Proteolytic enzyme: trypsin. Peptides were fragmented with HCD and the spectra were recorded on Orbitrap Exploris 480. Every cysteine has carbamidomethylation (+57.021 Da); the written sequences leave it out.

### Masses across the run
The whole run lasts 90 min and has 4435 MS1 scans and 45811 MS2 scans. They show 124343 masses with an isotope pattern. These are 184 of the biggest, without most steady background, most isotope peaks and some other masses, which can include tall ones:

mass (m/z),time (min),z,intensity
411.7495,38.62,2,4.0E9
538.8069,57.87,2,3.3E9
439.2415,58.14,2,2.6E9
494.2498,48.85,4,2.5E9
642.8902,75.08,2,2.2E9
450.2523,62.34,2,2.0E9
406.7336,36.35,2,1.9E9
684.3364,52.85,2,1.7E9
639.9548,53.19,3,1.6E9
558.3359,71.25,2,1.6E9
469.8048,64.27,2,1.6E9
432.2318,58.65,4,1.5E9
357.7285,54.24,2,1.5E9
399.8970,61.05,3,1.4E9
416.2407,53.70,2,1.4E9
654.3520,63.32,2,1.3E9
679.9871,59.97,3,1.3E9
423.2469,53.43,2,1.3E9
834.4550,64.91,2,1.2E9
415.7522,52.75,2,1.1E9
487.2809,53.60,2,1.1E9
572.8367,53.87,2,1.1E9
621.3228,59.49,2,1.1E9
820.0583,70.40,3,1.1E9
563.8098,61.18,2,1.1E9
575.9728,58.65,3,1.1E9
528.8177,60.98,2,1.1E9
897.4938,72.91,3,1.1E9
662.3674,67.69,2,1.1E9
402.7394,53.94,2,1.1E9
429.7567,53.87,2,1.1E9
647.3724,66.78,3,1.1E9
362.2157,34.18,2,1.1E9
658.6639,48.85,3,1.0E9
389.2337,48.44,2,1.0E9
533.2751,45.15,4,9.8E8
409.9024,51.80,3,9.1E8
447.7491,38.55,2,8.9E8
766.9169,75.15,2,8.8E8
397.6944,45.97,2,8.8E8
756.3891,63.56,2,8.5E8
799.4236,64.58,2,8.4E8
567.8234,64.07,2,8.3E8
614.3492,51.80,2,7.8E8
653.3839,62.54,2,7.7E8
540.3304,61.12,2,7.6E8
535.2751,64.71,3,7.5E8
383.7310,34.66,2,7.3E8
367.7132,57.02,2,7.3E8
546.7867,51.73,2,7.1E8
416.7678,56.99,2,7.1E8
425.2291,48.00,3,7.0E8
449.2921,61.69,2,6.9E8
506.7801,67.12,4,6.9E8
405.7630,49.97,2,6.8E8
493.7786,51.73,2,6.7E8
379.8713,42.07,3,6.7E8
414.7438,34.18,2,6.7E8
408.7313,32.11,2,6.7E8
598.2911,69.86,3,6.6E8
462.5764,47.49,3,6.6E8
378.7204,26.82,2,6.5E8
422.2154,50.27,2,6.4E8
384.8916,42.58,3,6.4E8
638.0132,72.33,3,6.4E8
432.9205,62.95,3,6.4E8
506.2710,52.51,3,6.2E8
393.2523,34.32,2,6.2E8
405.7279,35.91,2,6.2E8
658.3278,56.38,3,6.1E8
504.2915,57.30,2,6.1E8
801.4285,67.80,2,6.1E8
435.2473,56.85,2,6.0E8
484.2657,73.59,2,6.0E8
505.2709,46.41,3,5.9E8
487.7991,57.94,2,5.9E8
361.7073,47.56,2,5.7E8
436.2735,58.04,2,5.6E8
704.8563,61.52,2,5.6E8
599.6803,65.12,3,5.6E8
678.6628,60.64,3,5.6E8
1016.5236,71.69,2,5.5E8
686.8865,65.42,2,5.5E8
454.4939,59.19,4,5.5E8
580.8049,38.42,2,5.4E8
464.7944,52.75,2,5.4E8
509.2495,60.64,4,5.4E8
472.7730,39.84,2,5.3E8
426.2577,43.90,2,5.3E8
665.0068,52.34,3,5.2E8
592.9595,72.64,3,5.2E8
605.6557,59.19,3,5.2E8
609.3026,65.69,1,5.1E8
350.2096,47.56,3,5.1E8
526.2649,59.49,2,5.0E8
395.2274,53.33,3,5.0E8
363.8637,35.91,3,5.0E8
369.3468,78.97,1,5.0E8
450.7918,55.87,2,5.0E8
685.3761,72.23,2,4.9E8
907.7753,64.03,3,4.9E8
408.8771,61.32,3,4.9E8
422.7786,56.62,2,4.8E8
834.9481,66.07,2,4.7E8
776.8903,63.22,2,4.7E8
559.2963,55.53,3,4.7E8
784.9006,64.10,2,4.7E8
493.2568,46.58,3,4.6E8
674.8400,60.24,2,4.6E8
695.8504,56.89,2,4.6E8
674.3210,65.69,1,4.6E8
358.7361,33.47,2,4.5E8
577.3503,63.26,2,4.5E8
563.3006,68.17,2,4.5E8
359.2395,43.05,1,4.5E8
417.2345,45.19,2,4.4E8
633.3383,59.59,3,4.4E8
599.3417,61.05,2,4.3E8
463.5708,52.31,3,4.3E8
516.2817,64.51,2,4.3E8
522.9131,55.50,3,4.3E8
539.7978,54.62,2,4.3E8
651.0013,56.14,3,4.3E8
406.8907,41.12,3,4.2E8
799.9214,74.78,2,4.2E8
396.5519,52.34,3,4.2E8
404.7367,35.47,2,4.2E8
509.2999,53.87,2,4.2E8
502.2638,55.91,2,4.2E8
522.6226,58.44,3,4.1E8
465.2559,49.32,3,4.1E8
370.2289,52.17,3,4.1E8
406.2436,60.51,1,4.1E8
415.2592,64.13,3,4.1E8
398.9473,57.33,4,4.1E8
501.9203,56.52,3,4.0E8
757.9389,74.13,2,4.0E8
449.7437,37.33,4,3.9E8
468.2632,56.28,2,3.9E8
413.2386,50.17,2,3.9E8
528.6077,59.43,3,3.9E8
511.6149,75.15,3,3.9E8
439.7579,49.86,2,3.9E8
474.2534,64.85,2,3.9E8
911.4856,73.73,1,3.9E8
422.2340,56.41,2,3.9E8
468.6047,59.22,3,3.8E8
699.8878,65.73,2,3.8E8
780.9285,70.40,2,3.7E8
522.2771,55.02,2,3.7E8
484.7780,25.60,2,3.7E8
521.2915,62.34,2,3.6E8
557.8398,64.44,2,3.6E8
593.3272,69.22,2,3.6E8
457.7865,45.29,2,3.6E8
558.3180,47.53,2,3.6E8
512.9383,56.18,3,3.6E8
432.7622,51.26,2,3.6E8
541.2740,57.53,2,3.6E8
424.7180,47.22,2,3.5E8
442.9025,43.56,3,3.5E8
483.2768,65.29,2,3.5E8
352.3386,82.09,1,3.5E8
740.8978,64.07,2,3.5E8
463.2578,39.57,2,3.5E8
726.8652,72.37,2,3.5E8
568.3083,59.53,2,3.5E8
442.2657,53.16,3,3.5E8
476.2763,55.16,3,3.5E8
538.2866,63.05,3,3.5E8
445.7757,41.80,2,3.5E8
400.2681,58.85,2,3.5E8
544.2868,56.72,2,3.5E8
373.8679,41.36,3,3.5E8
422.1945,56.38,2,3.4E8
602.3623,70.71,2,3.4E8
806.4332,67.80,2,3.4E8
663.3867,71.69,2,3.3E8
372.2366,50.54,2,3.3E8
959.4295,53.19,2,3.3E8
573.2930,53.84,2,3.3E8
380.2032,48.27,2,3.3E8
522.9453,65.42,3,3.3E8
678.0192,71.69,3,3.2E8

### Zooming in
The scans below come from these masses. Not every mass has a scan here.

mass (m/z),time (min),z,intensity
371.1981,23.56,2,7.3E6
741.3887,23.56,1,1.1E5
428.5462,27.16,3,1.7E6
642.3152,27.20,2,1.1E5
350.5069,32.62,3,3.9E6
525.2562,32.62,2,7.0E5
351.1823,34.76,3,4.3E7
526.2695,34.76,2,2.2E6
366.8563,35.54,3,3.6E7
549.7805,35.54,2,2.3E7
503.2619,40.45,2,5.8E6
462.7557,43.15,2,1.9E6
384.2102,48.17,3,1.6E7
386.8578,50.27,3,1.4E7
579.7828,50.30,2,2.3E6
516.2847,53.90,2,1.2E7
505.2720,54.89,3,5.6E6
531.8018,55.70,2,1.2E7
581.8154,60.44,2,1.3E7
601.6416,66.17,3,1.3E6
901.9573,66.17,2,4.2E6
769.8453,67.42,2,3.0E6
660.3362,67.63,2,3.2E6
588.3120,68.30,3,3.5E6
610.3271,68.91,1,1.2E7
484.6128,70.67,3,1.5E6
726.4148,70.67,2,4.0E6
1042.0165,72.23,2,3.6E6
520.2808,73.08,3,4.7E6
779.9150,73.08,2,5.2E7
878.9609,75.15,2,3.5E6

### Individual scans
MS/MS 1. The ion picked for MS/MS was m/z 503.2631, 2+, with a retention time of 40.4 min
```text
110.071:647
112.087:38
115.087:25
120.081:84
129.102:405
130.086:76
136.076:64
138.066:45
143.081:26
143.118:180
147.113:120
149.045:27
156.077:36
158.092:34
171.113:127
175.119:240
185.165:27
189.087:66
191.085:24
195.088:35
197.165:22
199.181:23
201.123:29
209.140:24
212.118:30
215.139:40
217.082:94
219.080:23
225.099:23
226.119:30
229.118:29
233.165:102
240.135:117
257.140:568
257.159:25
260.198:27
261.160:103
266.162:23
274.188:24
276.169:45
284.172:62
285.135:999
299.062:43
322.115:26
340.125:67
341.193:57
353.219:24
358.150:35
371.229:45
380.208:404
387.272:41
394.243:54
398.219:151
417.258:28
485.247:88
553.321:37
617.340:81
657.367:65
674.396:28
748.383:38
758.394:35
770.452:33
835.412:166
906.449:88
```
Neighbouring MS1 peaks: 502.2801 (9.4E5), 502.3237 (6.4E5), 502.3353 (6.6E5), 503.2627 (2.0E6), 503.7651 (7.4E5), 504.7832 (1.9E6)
What each peak is:
- y1, 147.113
- y2, 284.172
- y3, 341.193
- y5, 617.340
- y6, 748.383
- y7, 835.412
- y8, 906.449
- b2, 171.113
- y1-H2O, 129.102
- y1-NH3, 130.086
- y2-H2O, 266.162
- b3-H2O, 240.135
- a2, 143.118
- internal-YGH, 358.150
- immonium H, 110.071
- immonium Y, 136.076
Interpretation: VASMIYGHK
Chance of being right: 0.98

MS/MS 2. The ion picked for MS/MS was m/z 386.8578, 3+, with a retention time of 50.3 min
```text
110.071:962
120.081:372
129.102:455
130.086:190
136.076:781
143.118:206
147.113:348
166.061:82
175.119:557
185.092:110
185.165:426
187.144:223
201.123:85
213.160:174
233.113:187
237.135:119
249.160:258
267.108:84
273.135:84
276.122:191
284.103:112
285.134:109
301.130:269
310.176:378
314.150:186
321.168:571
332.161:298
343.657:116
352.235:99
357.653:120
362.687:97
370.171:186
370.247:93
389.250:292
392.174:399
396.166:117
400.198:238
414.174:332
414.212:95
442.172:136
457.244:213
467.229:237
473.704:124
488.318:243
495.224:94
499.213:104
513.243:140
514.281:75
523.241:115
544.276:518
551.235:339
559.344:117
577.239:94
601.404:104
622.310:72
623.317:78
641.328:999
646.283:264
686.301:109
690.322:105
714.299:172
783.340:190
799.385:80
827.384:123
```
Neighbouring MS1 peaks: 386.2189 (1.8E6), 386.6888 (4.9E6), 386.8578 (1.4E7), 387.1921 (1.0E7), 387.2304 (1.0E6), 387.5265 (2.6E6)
What each peak is:
- y2, 233.113
- y3, 370.171
- y4, 499.213
- y5, 646.283
- y6, 783.340
- y6²⁺, 392.174
- y7²⁺, 473.704
- b2, 213.160
- a2, 185.165
- internal-HFE-H2O, 396.166
- internal-HFE, 414.174
- internal-LYH, 414.212
- internal-FEHV, 513.243
- internal-HFEH, 551.235
- internal-YHFE, 577.239
- immonium H, 110.071
- immonium F, 120.081
- immonium Y, 136.076
Interpretation: VLYHFEHVD
Chance of being right: 0.95

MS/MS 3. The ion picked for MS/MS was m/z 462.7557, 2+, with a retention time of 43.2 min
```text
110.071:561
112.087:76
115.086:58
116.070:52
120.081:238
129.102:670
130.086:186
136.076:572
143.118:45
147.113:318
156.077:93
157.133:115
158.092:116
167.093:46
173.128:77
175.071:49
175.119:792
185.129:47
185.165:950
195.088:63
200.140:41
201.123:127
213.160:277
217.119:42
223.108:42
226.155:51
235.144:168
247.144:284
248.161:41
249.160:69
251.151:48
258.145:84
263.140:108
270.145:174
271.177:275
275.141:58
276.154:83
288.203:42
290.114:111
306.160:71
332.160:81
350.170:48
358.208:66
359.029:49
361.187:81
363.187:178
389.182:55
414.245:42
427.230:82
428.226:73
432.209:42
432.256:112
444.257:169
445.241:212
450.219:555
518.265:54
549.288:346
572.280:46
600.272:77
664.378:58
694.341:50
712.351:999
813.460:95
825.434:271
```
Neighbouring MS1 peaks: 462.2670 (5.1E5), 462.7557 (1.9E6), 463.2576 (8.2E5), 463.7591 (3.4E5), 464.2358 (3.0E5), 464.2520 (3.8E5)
What each peak is:
- y1, 147.113
- y2, 276.154
- y3, 363.187
- y4, 450.219
- y5, 549.288
- y6, 712.351
- y7, 825.434
- b2, 213.160
- y1-H2O, 129.102
- y1-NH3, 130.086
- y2-H2O, 258.145
- y4-H2O, 432.209
- y6-H2O, 694.341
- b3-H2O, 358.208
- a2, 185.165
- internal-SS, 175.071
- internal-YV-CO, 235.144
- internal-YV, 263.140
- internal-YVS-H2O, 332.160
- internal-YVS, 350.170
- immonium Y, 136.076
Interpretation: VLYVSSEK
Chance of being right: 0.99

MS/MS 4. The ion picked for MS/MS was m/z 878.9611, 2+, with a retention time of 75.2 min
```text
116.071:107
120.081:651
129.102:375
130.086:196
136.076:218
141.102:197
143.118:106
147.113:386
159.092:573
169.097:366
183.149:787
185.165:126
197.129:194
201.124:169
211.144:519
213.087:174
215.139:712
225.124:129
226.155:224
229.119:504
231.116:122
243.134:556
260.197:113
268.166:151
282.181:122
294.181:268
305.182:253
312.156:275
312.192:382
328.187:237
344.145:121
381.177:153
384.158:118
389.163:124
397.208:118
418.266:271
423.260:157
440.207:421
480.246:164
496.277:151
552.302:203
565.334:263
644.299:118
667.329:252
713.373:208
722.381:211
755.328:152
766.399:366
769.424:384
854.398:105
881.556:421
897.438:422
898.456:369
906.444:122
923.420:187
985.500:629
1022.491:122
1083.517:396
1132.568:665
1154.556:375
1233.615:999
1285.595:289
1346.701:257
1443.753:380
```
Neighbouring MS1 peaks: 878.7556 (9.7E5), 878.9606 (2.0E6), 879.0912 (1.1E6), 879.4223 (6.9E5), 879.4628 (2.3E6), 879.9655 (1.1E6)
What each peak is:
- y1, 147.113
- y3, 305.182
- y4, 418.266
- y5, 565.334
- y7, 769.424
- y9, 985.500
- y10, 1132.568
- y11, 1233.615
- y12, 1346.701
- y13, 1443.753
- y13²⁺, 722.381
- b2, 243.134
- y1-H2O, 129.102
- y1-NH3, 130.086
- y13-H2O²⁺, 713.373
- b2-H2O, 225.124
- a2, 215.139
- internal-LAP, 282.181
- internal-PLT-H2O, 294.181
- internal-PLT, 312.192
- immonium F, 120.081
Interpretation: ELAPLTFSEGFFLGTK
Chance of being right: 0.99

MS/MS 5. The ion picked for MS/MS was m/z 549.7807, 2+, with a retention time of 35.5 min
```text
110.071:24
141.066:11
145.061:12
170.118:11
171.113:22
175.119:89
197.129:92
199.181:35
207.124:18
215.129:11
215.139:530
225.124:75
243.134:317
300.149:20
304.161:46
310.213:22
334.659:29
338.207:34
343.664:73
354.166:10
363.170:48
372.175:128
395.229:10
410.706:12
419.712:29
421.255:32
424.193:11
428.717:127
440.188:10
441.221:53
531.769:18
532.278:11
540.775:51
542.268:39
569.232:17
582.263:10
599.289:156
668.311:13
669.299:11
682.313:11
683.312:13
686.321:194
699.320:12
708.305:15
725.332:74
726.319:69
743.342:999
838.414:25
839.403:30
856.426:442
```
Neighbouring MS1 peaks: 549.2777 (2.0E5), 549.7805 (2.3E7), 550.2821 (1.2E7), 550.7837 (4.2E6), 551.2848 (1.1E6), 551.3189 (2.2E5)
What each peak is:
- y1, 175.119
- y2, 304.161
- y3, 441.221
- y4, 542.268
- y5, 599.289
- y5²⁺, 300.149
- y6, 686.321
- y6²⁺, 343.664
- y7, 743.342
- y7²⁺, 372.175
- y8, 856.426
- y8²⁺, 428.717
- b2, 243.134
- y3-NH3, 424.193
- y5-NH3, 582.263
- y6-H2O, 668.311
- y6-NH3, 669.299
- y6-H2O²⁺, 334.659
- y7-H2O, 725.332
- y7-NH3, 726.319
- y7-H2O²⁺, 363.170
- y8-H2O, 838.414
- y8-NH3, 839.403
- y8-H2O²⁺, 419.712
- b2-H2O, 225.124
- b3-H2O, 338.207
- b4-H2O, 395.229
- a2, 215.139
- precursor-H2O²⁺, 540.775
- internal-GS, 145.061
- internal-IG, 171.113
- immonium H, 110.071
Interpretation: ELIGSGTHER
Chance of being right: 0.99

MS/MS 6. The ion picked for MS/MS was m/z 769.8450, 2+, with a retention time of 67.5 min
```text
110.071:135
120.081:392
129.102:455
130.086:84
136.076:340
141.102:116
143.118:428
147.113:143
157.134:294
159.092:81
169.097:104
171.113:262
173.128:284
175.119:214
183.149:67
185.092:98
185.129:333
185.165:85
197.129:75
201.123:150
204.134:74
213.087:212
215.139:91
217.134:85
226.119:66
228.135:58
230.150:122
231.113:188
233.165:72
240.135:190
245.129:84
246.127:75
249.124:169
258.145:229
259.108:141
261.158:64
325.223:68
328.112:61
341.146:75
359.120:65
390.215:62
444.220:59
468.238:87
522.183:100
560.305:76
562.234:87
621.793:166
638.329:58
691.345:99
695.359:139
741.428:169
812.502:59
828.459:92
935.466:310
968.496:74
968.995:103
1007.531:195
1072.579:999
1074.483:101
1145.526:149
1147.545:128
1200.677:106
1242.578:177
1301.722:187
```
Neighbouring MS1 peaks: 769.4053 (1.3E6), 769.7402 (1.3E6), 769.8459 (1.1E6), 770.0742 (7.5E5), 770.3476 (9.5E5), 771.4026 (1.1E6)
What each peak is:
- y1, 147.113
- y2, 261.158
- y5, 560.305
- y6, 691.345
- y8, 935.466
- y8²⁺, 468.238
- y10, 1147.545
- y1-H2O, 129.102
- y1-NH3, 130.086
- b2-H2O, 259.108
- a2, 249.124
- immonium F, 120.081
Interpretation: EFDPDPFMADLNK
Chance of being right: 0.90

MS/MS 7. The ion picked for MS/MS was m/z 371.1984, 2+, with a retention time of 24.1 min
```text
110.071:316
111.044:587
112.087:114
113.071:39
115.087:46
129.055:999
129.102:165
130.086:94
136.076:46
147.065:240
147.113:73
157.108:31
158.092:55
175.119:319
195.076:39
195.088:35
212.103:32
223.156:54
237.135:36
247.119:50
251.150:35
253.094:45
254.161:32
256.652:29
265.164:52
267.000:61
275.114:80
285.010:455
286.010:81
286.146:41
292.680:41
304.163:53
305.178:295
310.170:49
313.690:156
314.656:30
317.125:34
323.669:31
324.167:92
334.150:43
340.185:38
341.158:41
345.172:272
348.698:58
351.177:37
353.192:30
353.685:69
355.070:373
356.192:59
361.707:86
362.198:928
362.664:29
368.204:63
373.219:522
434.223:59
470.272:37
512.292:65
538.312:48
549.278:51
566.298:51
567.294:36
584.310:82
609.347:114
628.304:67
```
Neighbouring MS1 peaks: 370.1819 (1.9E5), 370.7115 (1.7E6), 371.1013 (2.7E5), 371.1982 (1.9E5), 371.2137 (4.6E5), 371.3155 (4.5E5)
What each peak is:
- y1, 147.113
- y4, 434.223
- y5²⁺, 286.146
- y6, 628.304
- y6²⁺, 314.656
- y1-H2O, 129.102
- y1-NH3, 130.086
- immonium H, 110.071
Interpretation: LGHTGEK
Chance of being right: 0.90

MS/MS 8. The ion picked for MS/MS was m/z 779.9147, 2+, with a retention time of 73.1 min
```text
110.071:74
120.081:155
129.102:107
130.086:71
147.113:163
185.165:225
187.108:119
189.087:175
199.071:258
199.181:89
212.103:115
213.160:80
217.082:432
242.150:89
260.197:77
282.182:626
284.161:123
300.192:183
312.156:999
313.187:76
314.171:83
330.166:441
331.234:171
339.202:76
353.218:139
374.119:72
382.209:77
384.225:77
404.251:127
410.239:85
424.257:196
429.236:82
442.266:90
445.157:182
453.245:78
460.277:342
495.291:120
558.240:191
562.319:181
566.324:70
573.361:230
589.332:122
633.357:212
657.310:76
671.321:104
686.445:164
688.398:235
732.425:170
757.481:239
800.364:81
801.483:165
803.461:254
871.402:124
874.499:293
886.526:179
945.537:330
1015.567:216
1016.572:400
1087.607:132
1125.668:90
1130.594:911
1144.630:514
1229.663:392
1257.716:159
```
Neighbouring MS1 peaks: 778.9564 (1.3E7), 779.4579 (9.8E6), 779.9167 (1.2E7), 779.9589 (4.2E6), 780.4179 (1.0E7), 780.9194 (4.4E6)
What each peak is:
- y1, 147.113
- y2, 260.197
- y3, 331.234
- y4, 460.277
- y5, 573.361
- y6, 686.445
- y7, 757.481
- y8, 886.526
- y9, 1015.567
- y10, 1130.594
- y11, 1229.663
- b2, 217.082
- b3, 330.166
- b4, 429.236
- y1-H2O, 129.102
- y1-NH3, 130.086
- y4-H2O, 442.266
- b2-H2O, 199.071
- b3-H2O, 312.156
- a2, 189.087
- internal-LV-CO, 185.165
- internal-LV, 213.160
- internal-EAL, 314.171
- internal-DEE, 374.119
- internal-DEEA, 445.157
Interpretation: DTLVDEEALIEALK
Chance of being right: 0.99
Probably mixed in: VSILGAAAAAVASASAVK (2+), giving b2 187.108, b3 300.192, y4 404.251, y6 562.319, y7 633.357, y8 732.425, y9 803.461, y10 874.499, y11 945.537, y12 1016.572, y13 1087.607, y14 1144.630, y15 1257.716

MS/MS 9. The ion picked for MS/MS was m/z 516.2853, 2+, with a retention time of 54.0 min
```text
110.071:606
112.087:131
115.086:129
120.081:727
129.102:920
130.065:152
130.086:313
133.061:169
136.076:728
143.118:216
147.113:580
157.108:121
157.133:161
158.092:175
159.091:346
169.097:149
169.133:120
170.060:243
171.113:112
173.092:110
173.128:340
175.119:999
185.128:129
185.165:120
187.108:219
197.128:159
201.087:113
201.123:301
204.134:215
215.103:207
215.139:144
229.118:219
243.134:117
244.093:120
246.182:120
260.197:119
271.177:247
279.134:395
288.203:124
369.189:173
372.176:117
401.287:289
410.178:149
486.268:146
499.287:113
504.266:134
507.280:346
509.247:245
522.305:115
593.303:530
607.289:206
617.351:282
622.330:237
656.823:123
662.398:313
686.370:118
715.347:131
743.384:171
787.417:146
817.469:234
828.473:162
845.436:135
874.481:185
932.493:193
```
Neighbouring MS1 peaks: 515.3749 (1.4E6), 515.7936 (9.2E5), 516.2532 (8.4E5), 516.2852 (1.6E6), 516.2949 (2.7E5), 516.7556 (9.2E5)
What each peak is:
- y1, 147.113
- y2, 246.182
- y4, 504.266
- y5, 617.351
- y7, 817.469
- y8, 932.493
- b2, 215.103
- y1-H2O, 129.102
- y1-NH3, 130.086
- a2, 187.108
- precursor-H2O²⁺, 507.280
Interpretation: VDSIIEEVK
Chance of being right: 0.99

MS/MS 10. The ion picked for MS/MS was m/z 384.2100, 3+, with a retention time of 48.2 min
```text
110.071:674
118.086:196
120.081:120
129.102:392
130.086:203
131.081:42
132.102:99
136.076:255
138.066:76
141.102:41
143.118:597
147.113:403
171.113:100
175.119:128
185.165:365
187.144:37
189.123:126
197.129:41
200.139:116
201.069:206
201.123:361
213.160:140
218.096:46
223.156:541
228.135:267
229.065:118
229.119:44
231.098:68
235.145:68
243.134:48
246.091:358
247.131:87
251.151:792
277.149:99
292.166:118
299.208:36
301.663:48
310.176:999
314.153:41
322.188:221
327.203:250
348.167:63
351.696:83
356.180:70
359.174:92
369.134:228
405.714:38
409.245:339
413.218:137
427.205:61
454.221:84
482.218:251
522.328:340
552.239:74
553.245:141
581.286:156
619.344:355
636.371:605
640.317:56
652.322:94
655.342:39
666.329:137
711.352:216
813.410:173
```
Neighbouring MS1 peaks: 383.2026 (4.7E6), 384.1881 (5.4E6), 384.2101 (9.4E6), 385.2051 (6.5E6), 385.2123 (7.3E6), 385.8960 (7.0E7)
What each peak is: no ion series assigned
Interpretation: no peptide assigned

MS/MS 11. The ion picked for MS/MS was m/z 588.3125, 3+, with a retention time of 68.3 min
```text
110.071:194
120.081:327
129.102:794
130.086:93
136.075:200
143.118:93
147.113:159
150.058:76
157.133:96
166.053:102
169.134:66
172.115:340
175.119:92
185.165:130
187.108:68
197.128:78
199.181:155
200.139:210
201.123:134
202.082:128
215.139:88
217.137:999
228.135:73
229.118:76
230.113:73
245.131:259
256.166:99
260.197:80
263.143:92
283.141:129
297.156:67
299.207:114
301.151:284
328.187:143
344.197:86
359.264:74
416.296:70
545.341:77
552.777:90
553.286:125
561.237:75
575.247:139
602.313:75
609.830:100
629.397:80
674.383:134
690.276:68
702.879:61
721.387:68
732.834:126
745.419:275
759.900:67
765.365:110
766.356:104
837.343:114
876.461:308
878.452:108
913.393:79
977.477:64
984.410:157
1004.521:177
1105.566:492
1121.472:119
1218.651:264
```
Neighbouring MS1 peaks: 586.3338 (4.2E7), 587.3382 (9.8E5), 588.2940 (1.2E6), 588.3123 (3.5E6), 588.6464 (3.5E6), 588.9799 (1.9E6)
What each peak is:
- y1, 147.113
- y3, 416.296
- y4, 545.341
- y5, 674.383
- y6, 745.419
- y7, 876.461
- y8, 1004.521
- y9, 1105.566
- y9²⁺, 553.286
- y10, 1218.651
- y10²⁺, 609.830
- y12²⁺, 702.879
- y13²⁺, 759.900
- b2, 245.131
- y1-H2O, 129.102
- y1-NH3, 130.086
- y3-NH3²⁺, 200.139
- a2, 217.137
- internal-NSV-H2O, 283.141
- internal-NSV, 301.151
Interpretation: MINSVITQMAEELRK
Chance of being right: 0.99

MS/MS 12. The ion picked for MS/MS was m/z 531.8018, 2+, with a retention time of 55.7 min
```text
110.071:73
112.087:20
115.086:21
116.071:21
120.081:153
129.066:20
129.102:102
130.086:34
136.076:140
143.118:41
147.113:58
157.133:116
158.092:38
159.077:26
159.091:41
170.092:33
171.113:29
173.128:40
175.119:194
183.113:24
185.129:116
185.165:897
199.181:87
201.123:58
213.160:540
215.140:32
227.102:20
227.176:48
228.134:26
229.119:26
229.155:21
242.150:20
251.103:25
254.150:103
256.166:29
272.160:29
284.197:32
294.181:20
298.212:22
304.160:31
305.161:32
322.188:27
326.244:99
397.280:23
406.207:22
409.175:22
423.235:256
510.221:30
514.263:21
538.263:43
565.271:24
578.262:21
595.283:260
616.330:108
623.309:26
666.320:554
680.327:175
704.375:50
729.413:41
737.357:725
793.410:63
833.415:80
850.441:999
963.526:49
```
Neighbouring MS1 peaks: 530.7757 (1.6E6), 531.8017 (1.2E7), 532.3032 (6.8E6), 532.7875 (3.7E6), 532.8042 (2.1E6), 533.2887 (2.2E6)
What each peak is:
- y1, 175.119
- y2, 322.188
- y3, 423.235
- y4, 538.263
- y5, 595.283
- y6, 666.320
- y7, 737.357
- y8, 850.441
- y9, 963.526
- b2, 213.160
- b3, 326.244
- b4, 397.280
- y1-NH3, 158.092
- y2-NH3, 305.161
- y3-NH3, 406.207
- y5-NH3, 578.262
- y8-NH3, 833.415
- a2, 185.165
- internal-AG, 129.066
- internal-LA-CO, 157.133
- internal-LA, 185.129
- internal-IL-CO, 199.181
- internal-IL, 227.176
- internal-LAA, 256.166
- internal-ILA, 298.212
- immonium R-NH3, 112.087
- immonium F, 120.081
Interpretation: VILAAGDTFR
Chance of being right: 0.45
Other candidates: VLLAAGDTFR - 0.45; VLIAAGDTFR - 0.05
The sequence fits with Ile and with Leu.

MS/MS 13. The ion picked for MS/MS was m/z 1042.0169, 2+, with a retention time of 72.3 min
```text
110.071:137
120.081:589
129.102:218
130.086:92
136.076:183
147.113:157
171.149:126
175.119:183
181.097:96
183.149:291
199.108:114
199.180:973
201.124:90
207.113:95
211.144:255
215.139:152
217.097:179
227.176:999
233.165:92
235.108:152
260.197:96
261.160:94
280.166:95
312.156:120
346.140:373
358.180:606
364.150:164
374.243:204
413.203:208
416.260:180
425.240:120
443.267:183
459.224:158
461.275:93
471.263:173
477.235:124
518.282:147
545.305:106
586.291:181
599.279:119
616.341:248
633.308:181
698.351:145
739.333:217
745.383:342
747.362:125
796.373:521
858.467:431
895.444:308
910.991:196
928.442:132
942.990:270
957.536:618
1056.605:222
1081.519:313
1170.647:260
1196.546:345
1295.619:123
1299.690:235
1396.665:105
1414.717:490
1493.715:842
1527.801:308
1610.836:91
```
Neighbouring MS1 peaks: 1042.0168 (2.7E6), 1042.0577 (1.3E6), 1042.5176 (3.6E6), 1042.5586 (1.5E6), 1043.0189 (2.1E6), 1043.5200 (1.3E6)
What each peak is:
- y1, 147.113
- y2, 260.197
- y4, 518.282
- y5, 633.308
- y6, 796.373
- y7, 895.444
- y8, 1081.519
- y9, 1196.546
- y10, 1295.619
- y11, 1396.665
- y12, 1493.715
- y12²⁺, 747.362
- b2, 227.176
- b3, 374.243
- b4, 461.275
- y1-H2O, 129.102
- y1-NH3, 130.086
- b4-H2O, 443.267
- a2, 199.180
- internal-PT-H2O, 181.097
- internal-PT, 199.108
- internal-TV, 201.124
- internal-FS-CO, 207.113
- internal-FS-H2O, 217.097
- internal-IF-CO, 233.165
- internal-FS, 235.108
- internal-IF, 261.160
- internal-FSE-H2O, 346.140
- internal-FSE, 364.150
- internal-PTVD, 413.203
- internal-IFSE, 477.235
- internal-PTVDW, 599.279
- internal-PTVDWV, 698.351
- immonium F, 120.081
- immonium Y, 136.076
Interpretation: IIFSEPTVDWVYDEELK
Chance of being right: 0.99

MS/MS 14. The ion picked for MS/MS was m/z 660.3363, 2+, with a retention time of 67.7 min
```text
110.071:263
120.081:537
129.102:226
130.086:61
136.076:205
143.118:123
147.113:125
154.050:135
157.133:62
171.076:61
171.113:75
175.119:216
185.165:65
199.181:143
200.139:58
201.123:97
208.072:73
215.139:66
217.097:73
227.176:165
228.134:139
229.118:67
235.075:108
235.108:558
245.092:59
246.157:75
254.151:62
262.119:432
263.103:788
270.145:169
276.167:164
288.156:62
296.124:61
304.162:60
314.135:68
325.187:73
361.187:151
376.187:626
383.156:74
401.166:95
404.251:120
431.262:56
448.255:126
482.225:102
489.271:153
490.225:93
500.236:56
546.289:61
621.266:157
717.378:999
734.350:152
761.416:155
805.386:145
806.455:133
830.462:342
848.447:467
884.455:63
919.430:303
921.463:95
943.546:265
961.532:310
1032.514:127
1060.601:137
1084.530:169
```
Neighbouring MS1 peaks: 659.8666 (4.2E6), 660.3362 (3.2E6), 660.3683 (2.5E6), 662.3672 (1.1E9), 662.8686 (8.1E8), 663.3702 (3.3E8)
What each peak is:
- y1, 175.119
- y2, 304.162
- y4, 490.225
- y5, 621.266
- y6, 734.350
- y7, 805.386
- y8, 919.430
- y9, 1032.514
- b3, 288.156
- b3-H2O, 270.145
Interpretation: SSLLNALMGEER
Chance of being right: 0.90

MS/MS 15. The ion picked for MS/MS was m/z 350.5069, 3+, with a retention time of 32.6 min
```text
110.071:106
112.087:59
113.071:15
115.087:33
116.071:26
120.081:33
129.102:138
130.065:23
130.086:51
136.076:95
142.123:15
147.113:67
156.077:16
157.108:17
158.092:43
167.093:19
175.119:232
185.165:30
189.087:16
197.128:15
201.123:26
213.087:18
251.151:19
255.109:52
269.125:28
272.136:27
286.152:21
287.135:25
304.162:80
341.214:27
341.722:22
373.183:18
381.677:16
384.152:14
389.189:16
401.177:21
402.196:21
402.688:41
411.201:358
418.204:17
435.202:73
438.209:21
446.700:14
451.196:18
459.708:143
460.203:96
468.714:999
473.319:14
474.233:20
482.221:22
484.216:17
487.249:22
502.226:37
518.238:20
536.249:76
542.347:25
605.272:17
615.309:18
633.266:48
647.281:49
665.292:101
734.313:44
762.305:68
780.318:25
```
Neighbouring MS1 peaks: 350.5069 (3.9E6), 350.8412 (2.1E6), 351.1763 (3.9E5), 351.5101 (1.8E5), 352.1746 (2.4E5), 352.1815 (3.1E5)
What each peak is:
- y1, 175.119
- y2, 304.162
- y3, 435.202
- y4, 536.249
- y5, 665.292
- y6²⁺, 411.201
- y7²⁺, 468.714
- b5, 615.309
- y1-H2O, 157.108
- y1-NH3, 158.092
- y2-H2O, 286.152
- y2-NH3, 287.135
- y4-H2O, 518.238
- y5-H2O, 647.281
- y6-H2O²⁺, 402.196
- y6-NH3²⁺, 402.688
- y7-H2O²⁺, 459.708
- y7-NH3²⁺, 460.203
- a2, 201.123
- internal-DR, 272.136
- internal-DRE, 401.177
- internal-DRET, 502.226
- immonium R-NH3, 112.087
Interpretation: IDRETMER
Chance of being right: 0.99

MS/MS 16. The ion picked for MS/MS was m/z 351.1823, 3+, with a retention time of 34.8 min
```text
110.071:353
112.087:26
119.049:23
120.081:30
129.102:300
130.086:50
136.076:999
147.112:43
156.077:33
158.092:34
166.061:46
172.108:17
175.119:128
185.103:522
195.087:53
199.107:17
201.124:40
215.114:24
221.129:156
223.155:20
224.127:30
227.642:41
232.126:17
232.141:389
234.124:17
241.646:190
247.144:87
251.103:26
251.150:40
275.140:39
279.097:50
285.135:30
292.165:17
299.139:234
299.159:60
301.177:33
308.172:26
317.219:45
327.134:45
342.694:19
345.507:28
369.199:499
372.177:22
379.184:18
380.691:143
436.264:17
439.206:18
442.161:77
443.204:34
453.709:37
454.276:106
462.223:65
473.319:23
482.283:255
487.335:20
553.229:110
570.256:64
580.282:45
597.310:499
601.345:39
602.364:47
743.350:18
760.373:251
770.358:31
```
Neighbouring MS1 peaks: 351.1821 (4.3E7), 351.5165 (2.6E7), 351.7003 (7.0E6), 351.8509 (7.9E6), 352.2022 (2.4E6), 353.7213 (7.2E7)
What each peak is:
- y1, 175.119
- y2, 232.141
- y3, 369.199
- y3²⁺, 185.103
- y4, 482.283
- y4²⁺, 241.646
- y5, 597.310
- y5²⁺, 299.159
- y6, 760.373
- y6²⁺, 380.691
- y7²⁺, 462.223
- b2, 292.165
- b4, 570.256
- y1-NH3, 158.092
- y2-NH3, 215.114
- y5-NH3, 580.282
- y6-NH3, 743.350
- y6-NH3²⁺, 372.177
- y7-NH3²⁺, 453.709
- b2-NH3, 275.140
- b4-NH3, 553.229
- precursor-NH3³⁺, 345.507
- internal-HG, 195.087
- internal-IH-CO, 223.155
- internal-YD-CO, 251.103
- internal-IH, 251.150
- internal-YD, 279.097
- internal-YY-CO, 299.139
- internal-IHG, 308.172
- internal-YY, 327.134
- internal-YYD, 442.161
- immonium H, 110.071
- immonium R-NH3, 112.087
- immonium Y, 136.076
Interpretation: KYYDIHGR
Chance of being right: 0.99

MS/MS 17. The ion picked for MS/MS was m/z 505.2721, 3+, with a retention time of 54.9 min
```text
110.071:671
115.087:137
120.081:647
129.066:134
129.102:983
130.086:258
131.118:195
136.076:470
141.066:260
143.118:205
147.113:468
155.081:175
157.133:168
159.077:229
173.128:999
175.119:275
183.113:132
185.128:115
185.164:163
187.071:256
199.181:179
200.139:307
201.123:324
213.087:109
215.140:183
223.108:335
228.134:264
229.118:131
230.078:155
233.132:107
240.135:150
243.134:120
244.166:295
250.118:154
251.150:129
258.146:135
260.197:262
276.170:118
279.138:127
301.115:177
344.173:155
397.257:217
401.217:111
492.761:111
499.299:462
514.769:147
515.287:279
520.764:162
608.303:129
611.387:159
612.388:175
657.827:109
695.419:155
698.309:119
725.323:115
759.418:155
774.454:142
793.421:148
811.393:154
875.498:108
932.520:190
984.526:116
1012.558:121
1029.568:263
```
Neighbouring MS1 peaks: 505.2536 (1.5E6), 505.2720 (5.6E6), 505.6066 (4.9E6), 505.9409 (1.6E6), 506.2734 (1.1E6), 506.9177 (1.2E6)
What each peak is:
- y1, 147.113
- y2, 260.197
- y3, 397.257
- y5, 611.387
- y6, 774.454
- y7, 875.498
- y8, 932.520
- y9, 1029.568
- y9²⁺, 515.287
- b2, 187.071
- b3, 301.115
- y1-H2O, 129.102
- y1-NH3, 130.086
- a2, 159.077
- immonium H, 110.071
- immonium Y, 136.076
Interpretation: ADNLAPGTYTIHLK
Chance of being right: 0.99

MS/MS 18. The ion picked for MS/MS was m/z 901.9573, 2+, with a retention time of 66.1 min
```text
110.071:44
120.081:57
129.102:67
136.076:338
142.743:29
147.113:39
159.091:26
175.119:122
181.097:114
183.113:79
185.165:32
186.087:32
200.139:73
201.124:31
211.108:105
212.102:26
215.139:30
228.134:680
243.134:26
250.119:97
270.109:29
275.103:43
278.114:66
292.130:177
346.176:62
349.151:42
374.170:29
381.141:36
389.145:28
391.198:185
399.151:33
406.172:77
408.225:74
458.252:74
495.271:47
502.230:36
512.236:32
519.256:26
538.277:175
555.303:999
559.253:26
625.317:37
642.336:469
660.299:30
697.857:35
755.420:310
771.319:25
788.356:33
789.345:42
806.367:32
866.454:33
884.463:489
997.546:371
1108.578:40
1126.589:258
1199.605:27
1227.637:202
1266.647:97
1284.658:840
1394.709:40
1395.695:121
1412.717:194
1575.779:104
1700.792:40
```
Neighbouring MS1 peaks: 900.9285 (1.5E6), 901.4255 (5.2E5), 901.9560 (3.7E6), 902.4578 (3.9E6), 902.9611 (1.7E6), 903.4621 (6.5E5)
What each peak is:
- y1, 175.119
- y3, 458.252
- y4, 555.303
- y5, 642.336
- y6, 755.420
- y7, 884.463
- y8, 997.546
- y9, 1126.589
- y10, 1227.637
- y11, 1284.658
- y12, 1412.717
- y13, 1575.779
- b2, 228.134
- b3, 391.198
- b4, 519.256
- b7, 806.367
- y4-NH3, 538.277
- y7-H2O, 866.454
- y9-H2O, 1108.578
- y11-H2O, 1266.647
- y12-H2O, 1394.709
- y12-NH3, 1395.695
- y12-H2O²⁺, 697.857
- b2-NH3, 211.108
- b3-NH3, 374.170
- b4-NH3, 502.230
- b5-NH3, 559.253
- b6-NH3, 660.299
- b7-H2O, 788.356
- b7-NH3, 789.345
- a2, 200.139
- internal-LS-H2O, 183.113
- internal-QG, 186.087
- internal-LS, 201.124
- internal-EI-CO, 215.139
- internal-EI, 243.134
- internal-NY-CO, 250.119
- internal-NY, 278.114
- internal-YQ, 292.130
- internal-YQG, 349.151
- internal-NYQ, 406.172
- immonium Y, 136.076
- immonium W, 159.091
Interpretation: INYQGTEIELSPPWR
Chance of being right: 0.99

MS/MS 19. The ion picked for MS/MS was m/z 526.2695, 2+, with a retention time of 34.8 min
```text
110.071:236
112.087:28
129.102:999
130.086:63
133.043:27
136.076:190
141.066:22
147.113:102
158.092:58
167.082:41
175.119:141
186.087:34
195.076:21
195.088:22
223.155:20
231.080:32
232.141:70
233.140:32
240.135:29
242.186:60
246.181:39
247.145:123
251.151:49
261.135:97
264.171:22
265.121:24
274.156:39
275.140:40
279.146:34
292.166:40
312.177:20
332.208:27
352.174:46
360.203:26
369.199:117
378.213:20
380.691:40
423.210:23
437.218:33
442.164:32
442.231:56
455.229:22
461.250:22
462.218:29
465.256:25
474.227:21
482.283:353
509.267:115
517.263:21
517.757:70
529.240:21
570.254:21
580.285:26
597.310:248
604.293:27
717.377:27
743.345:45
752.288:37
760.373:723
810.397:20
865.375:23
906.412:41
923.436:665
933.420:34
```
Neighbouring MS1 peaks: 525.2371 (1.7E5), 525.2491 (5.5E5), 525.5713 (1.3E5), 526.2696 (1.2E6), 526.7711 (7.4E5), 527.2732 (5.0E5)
The same neutral mass as scan 16, in a different charge state and at about the same time. Shared peaks include that scan's y1, y2, y3, y4, y5, y6, y6²⁺ and y7²⁺.
What each peak is:
- y1, 175.119
- y2, 232.141
- y3, 369.199
- y4, 482.283
- y5, 597.310
- y6, 760.373
- y6²⁺, 380.691
- y7, 923.436
- y7²⁺, 462.218
- b2, 292.166
- b3, 455.229
- b4, 570.254
- y1-NH3, 158.092
- y3-NH3, 352.174
- y4-NH3, 465.256
- y5-NH3, 580.285
- y6-NH3, 743.345
- y7-NH3, 906.412
- b2-H2O, 274.156
- b2-NH3, 275.140
- b3-H2O, 437.218
- a2, 264.171
- precursor-H2O²⁺, 517.263
- precursor-NH3²⁺, 517.757
- internal-HG, 195.088
- internal-IH-CO, 223.155
- internal-IH, 251.151
- internal-YYD, 442.164
- internal-YDIH, 529.240
- immonium H, 110.071
- immonium R-NH3, 112.087
- immonium Y, 136.076
Interpretation: KYYDIHGR
Chance of being right: 0.99

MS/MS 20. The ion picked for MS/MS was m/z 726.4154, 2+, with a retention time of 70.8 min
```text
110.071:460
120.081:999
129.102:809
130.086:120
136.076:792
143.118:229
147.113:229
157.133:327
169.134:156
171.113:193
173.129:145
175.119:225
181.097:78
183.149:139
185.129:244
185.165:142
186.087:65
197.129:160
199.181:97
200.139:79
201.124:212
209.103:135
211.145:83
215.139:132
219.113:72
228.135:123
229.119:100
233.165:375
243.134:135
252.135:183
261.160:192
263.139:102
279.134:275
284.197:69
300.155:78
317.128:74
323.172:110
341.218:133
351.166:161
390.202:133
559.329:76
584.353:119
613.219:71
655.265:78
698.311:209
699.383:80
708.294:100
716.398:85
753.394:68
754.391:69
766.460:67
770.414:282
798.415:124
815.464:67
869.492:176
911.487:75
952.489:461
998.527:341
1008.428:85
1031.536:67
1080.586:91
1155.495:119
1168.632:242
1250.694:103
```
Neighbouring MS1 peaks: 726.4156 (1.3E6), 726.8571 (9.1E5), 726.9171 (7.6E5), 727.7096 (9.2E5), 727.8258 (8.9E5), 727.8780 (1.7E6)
What each peak is:
- y1, 175.119
- y6, 584.353
- y7, 699.383
- y8, 770.414
- y9, 869.492
- y10, 998.527
- y12, 1168.632
- b2, 171.113
- b3, 284.197
- b4, 341.218
- y8-NH3, 753.394
- a2, 143.118
Interpretation: GLIGIEVADAIAGPR
Chance of being right: 0.99

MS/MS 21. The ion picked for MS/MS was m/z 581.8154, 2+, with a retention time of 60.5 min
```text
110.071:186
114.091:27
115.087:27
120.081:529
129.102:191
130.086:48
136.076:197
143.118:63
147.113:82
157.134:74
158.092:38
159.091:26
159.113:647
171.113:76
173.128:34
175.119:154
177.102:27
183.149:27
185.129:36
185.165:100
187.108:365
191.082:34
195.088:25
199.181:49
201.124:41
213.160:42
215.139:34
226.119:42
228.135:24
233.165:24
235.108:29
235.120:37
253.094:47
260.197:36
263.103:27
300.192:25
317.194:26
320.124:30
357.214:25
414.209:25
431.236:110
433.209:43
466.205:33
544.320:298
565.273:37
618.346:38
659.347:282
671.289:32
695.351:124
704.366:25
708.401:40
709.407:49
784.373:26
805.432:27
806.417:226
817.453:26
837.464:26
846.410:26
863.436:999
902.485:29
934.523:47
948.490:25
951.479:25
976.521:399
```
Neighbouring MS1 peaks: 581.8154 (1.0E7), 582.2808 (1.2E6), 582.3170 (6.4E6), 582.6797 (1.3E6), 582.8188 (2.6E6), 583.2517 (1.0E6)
What each peak is:
- y1, 175.119
- y3, 317.194
- y4, 431.236
- y5, 544.320
- y6, 659.347
- y7, 806.417
- y8, 863.436
- y9, 976.521
- b2, 187.108
- b3, 300.192
- b4, 357.214
- y1-NH3, 158.092
- y4-NH3, 414.209
- y8-NH3, 846.410
- a2, 159.113
- internal-IG-CO, 143.118
- internal-IG, 171.113
- internal-VI-CO, 185.165
- internal-VI, 213.160
- internal-IN, 228.135
- internal-FD-CO, 235.108
- internal-FD, 263.103
- internal-GFD, 320.124
- internal-IGFD, 433.209
- immonium F, 120.081
Interpretation: SVIGFDINAAR
Chance of being right: 0.99

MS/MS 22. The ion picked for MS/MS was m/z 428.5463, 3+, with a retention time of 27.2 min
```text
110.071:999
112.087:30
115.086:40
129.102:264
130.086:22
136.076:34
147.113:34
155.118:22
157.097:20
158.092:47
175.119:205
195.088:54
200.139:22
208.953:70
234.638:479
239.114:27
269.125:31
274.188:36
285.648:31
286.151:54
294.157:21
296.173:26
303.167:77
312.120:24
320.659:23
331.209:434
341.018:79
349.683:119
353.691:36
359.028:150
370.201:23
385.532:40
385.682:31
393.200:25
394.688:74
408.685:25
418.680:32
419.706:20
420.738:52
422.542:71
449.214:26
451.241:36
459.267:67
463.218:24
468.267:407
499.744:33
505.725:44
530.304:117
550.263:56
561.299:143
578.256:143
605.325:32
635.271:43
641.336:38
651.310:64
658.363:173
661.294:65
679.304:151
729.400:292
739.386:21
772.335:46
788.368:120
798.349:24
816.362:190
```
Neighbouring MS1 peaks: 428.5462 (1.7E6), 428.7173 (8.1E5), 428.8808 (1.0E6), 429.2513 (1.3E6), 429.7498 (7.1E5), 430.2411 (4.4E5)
What each peak is:
- y1, 175.119
- y2, 274.188
- y3, 331.209
- y4, 468.267
- y4²⁺, 234.638
- y5, 605.325
- y5²⁺, 303.167
- y6²⁺, 353.691
- y8²⁺, 499.744
- y9³⁺, 385.532
- b2, 286.151
- b3, 449.214
- b4, 578.256
- b5, 679.304
- b6, 816.362
- b6²⁺, 408.685
- b8²⁺, 505.725
- y1-NH3, 158.092
- y4-NH3, 451.241
- b2-NH3, 269.125
- b5-H2O, 661.294
- b6-H2O, 798.349
- a4, 550.263
- a5, 651.310
- a6, 788.368
- precursor-H2O³⁺, 422.542
- internal-GV-CO, 129.102
- internal-GV, 157.097
- internal-HG, 195.088
- internal-TH, 239.114
- internal-HGV, 294.157
- immonium H, 110.071
- immonium R-NH3, 112.087
- immonium Y, 136.076
Interpretation: ERYETHHGVR
Chance of being right: 0.99

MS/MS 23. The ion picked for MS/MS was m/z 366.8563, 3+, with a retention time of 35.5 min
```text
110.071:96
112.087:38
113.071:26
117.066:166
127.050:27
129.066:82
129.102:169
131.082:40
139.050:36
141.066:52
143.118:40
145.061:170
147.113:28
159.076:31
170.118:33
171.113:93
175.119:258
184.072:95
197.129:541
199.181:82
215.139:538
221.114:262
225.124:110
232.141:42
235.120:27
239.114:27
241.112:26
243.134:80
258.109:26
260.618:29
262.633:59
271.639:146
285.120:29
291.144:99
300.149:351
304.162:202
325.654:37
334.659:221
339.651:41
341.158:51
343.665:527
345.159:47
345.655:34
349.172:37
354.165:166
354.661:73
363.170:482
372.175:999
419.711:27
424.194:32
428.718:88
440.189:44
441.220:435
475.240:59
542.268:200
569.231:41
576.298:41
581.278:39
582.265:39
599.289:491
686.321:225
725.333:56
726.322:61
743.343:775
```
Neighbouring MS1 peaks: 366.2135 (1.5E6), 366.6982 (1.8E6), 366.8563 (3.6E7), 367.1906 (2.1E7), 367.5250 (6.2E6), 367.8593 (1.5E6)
Same neutral mass as scan 5, at another charge and at about the same time. Recurring here: scan 5's y4, y5, y5²⁺, y6, y6²⁺, y7, y7²⁺ and y8²⁺.
What each peak is:
- y1, 175.119
- y2, 304.162
- y3, 441.220
- y3²⁺, 221.114
- y4, 542.268
- y4²⁺, 271.639
- y5, 599.289
- y5²⁺, 300.149
- y6, 686.321
- y6²⁺, 343.665
- y7, 743.343
- y7²⁺, 372.175
- y8²⁺, 428.718
- b2, 243.134
- y3-NH3, 424.194
- y4-H2O²⁺, 262.633
- y5-H2O, 581.278
- y5-NH3, 582.265
- y5-H2O²⁺, 291.144
- y6-H2O²⁺, 334.659
- y7-H2O, 725.333
- y7-NH3, 726.322
- y7-H2O²⁺, 363.170
- y8-H2O²⁺, 419.711
- b2-H2O, 225.124
- a2, 215.139
- internal-GS-CO, 117.066
- internal-GS-H2O, 127.050
- internal-GT-CO, 131.082
- internal-GT-H2O, 141.066
- internal-IG-CO, 143.118
- internal-GS, 145.061
- internal-GT, 159.076
- internal-IG, 171.113
- internal-TH, 239.114
- immonium H, 110.071
- immonium R-NH3, 112.087
Interpretation: ELIGSGTHER
Chance of being right: 0.99

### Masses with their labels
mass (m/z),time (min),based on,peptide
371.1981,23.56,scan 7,LGHTGEK
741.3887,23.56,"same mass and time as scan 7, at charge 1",LGHTGEK
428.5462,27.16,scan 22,ERYETHHGVR
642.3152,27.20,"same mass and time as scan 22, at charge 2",ERYETHHGVR
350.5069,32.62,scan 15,IDRETMER
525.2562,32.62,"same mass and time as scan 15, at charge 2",IDRETMER
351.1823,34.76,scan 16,KYYDIHGR
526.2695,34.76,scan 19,KYYDIHGR
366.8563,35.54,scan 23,ELIGSGTHER
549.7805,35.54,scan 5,ELIGSGTHER
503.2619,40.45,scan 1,VASMIYGHK
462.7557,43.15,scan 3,VLYVSSEK
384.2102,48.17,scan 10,unknown
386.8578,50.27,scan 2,VLYHFEHVD
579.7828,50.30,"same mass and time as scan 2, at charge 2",VLYHFEHVD
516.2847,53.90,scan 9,VDSIIEEVK
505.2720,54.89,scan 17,ADNLAPGTYTIHLK
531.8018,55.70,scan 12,VILAAGDTFR (I or L uncertain)
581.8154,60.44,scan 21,SVIGFDINAAR
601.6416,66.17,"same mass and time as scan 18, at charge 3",INYQGTEIELSPPWR
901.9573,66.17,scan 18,INYQGTEIELSPPWR
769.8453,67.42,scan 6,EFDPDPFMADLNK
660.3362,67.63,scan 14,SSLLNALMGEER
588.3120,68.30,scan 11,MINSVITQMAEELRK
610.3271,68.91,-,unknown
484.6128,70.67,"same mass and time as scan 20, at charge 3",GLIGIEVADAIAGPR
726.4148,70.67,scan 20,GLIGIEVADAIAGPR
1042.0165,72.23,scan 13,IIFSEPTVDWVYDEELK
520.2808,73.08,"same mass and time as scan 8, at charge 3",DTLVDEEALIEALK
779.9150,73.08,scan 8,DTLVDEEALIEALK
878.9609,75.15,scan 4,ELAPLTFSEGFFLGTK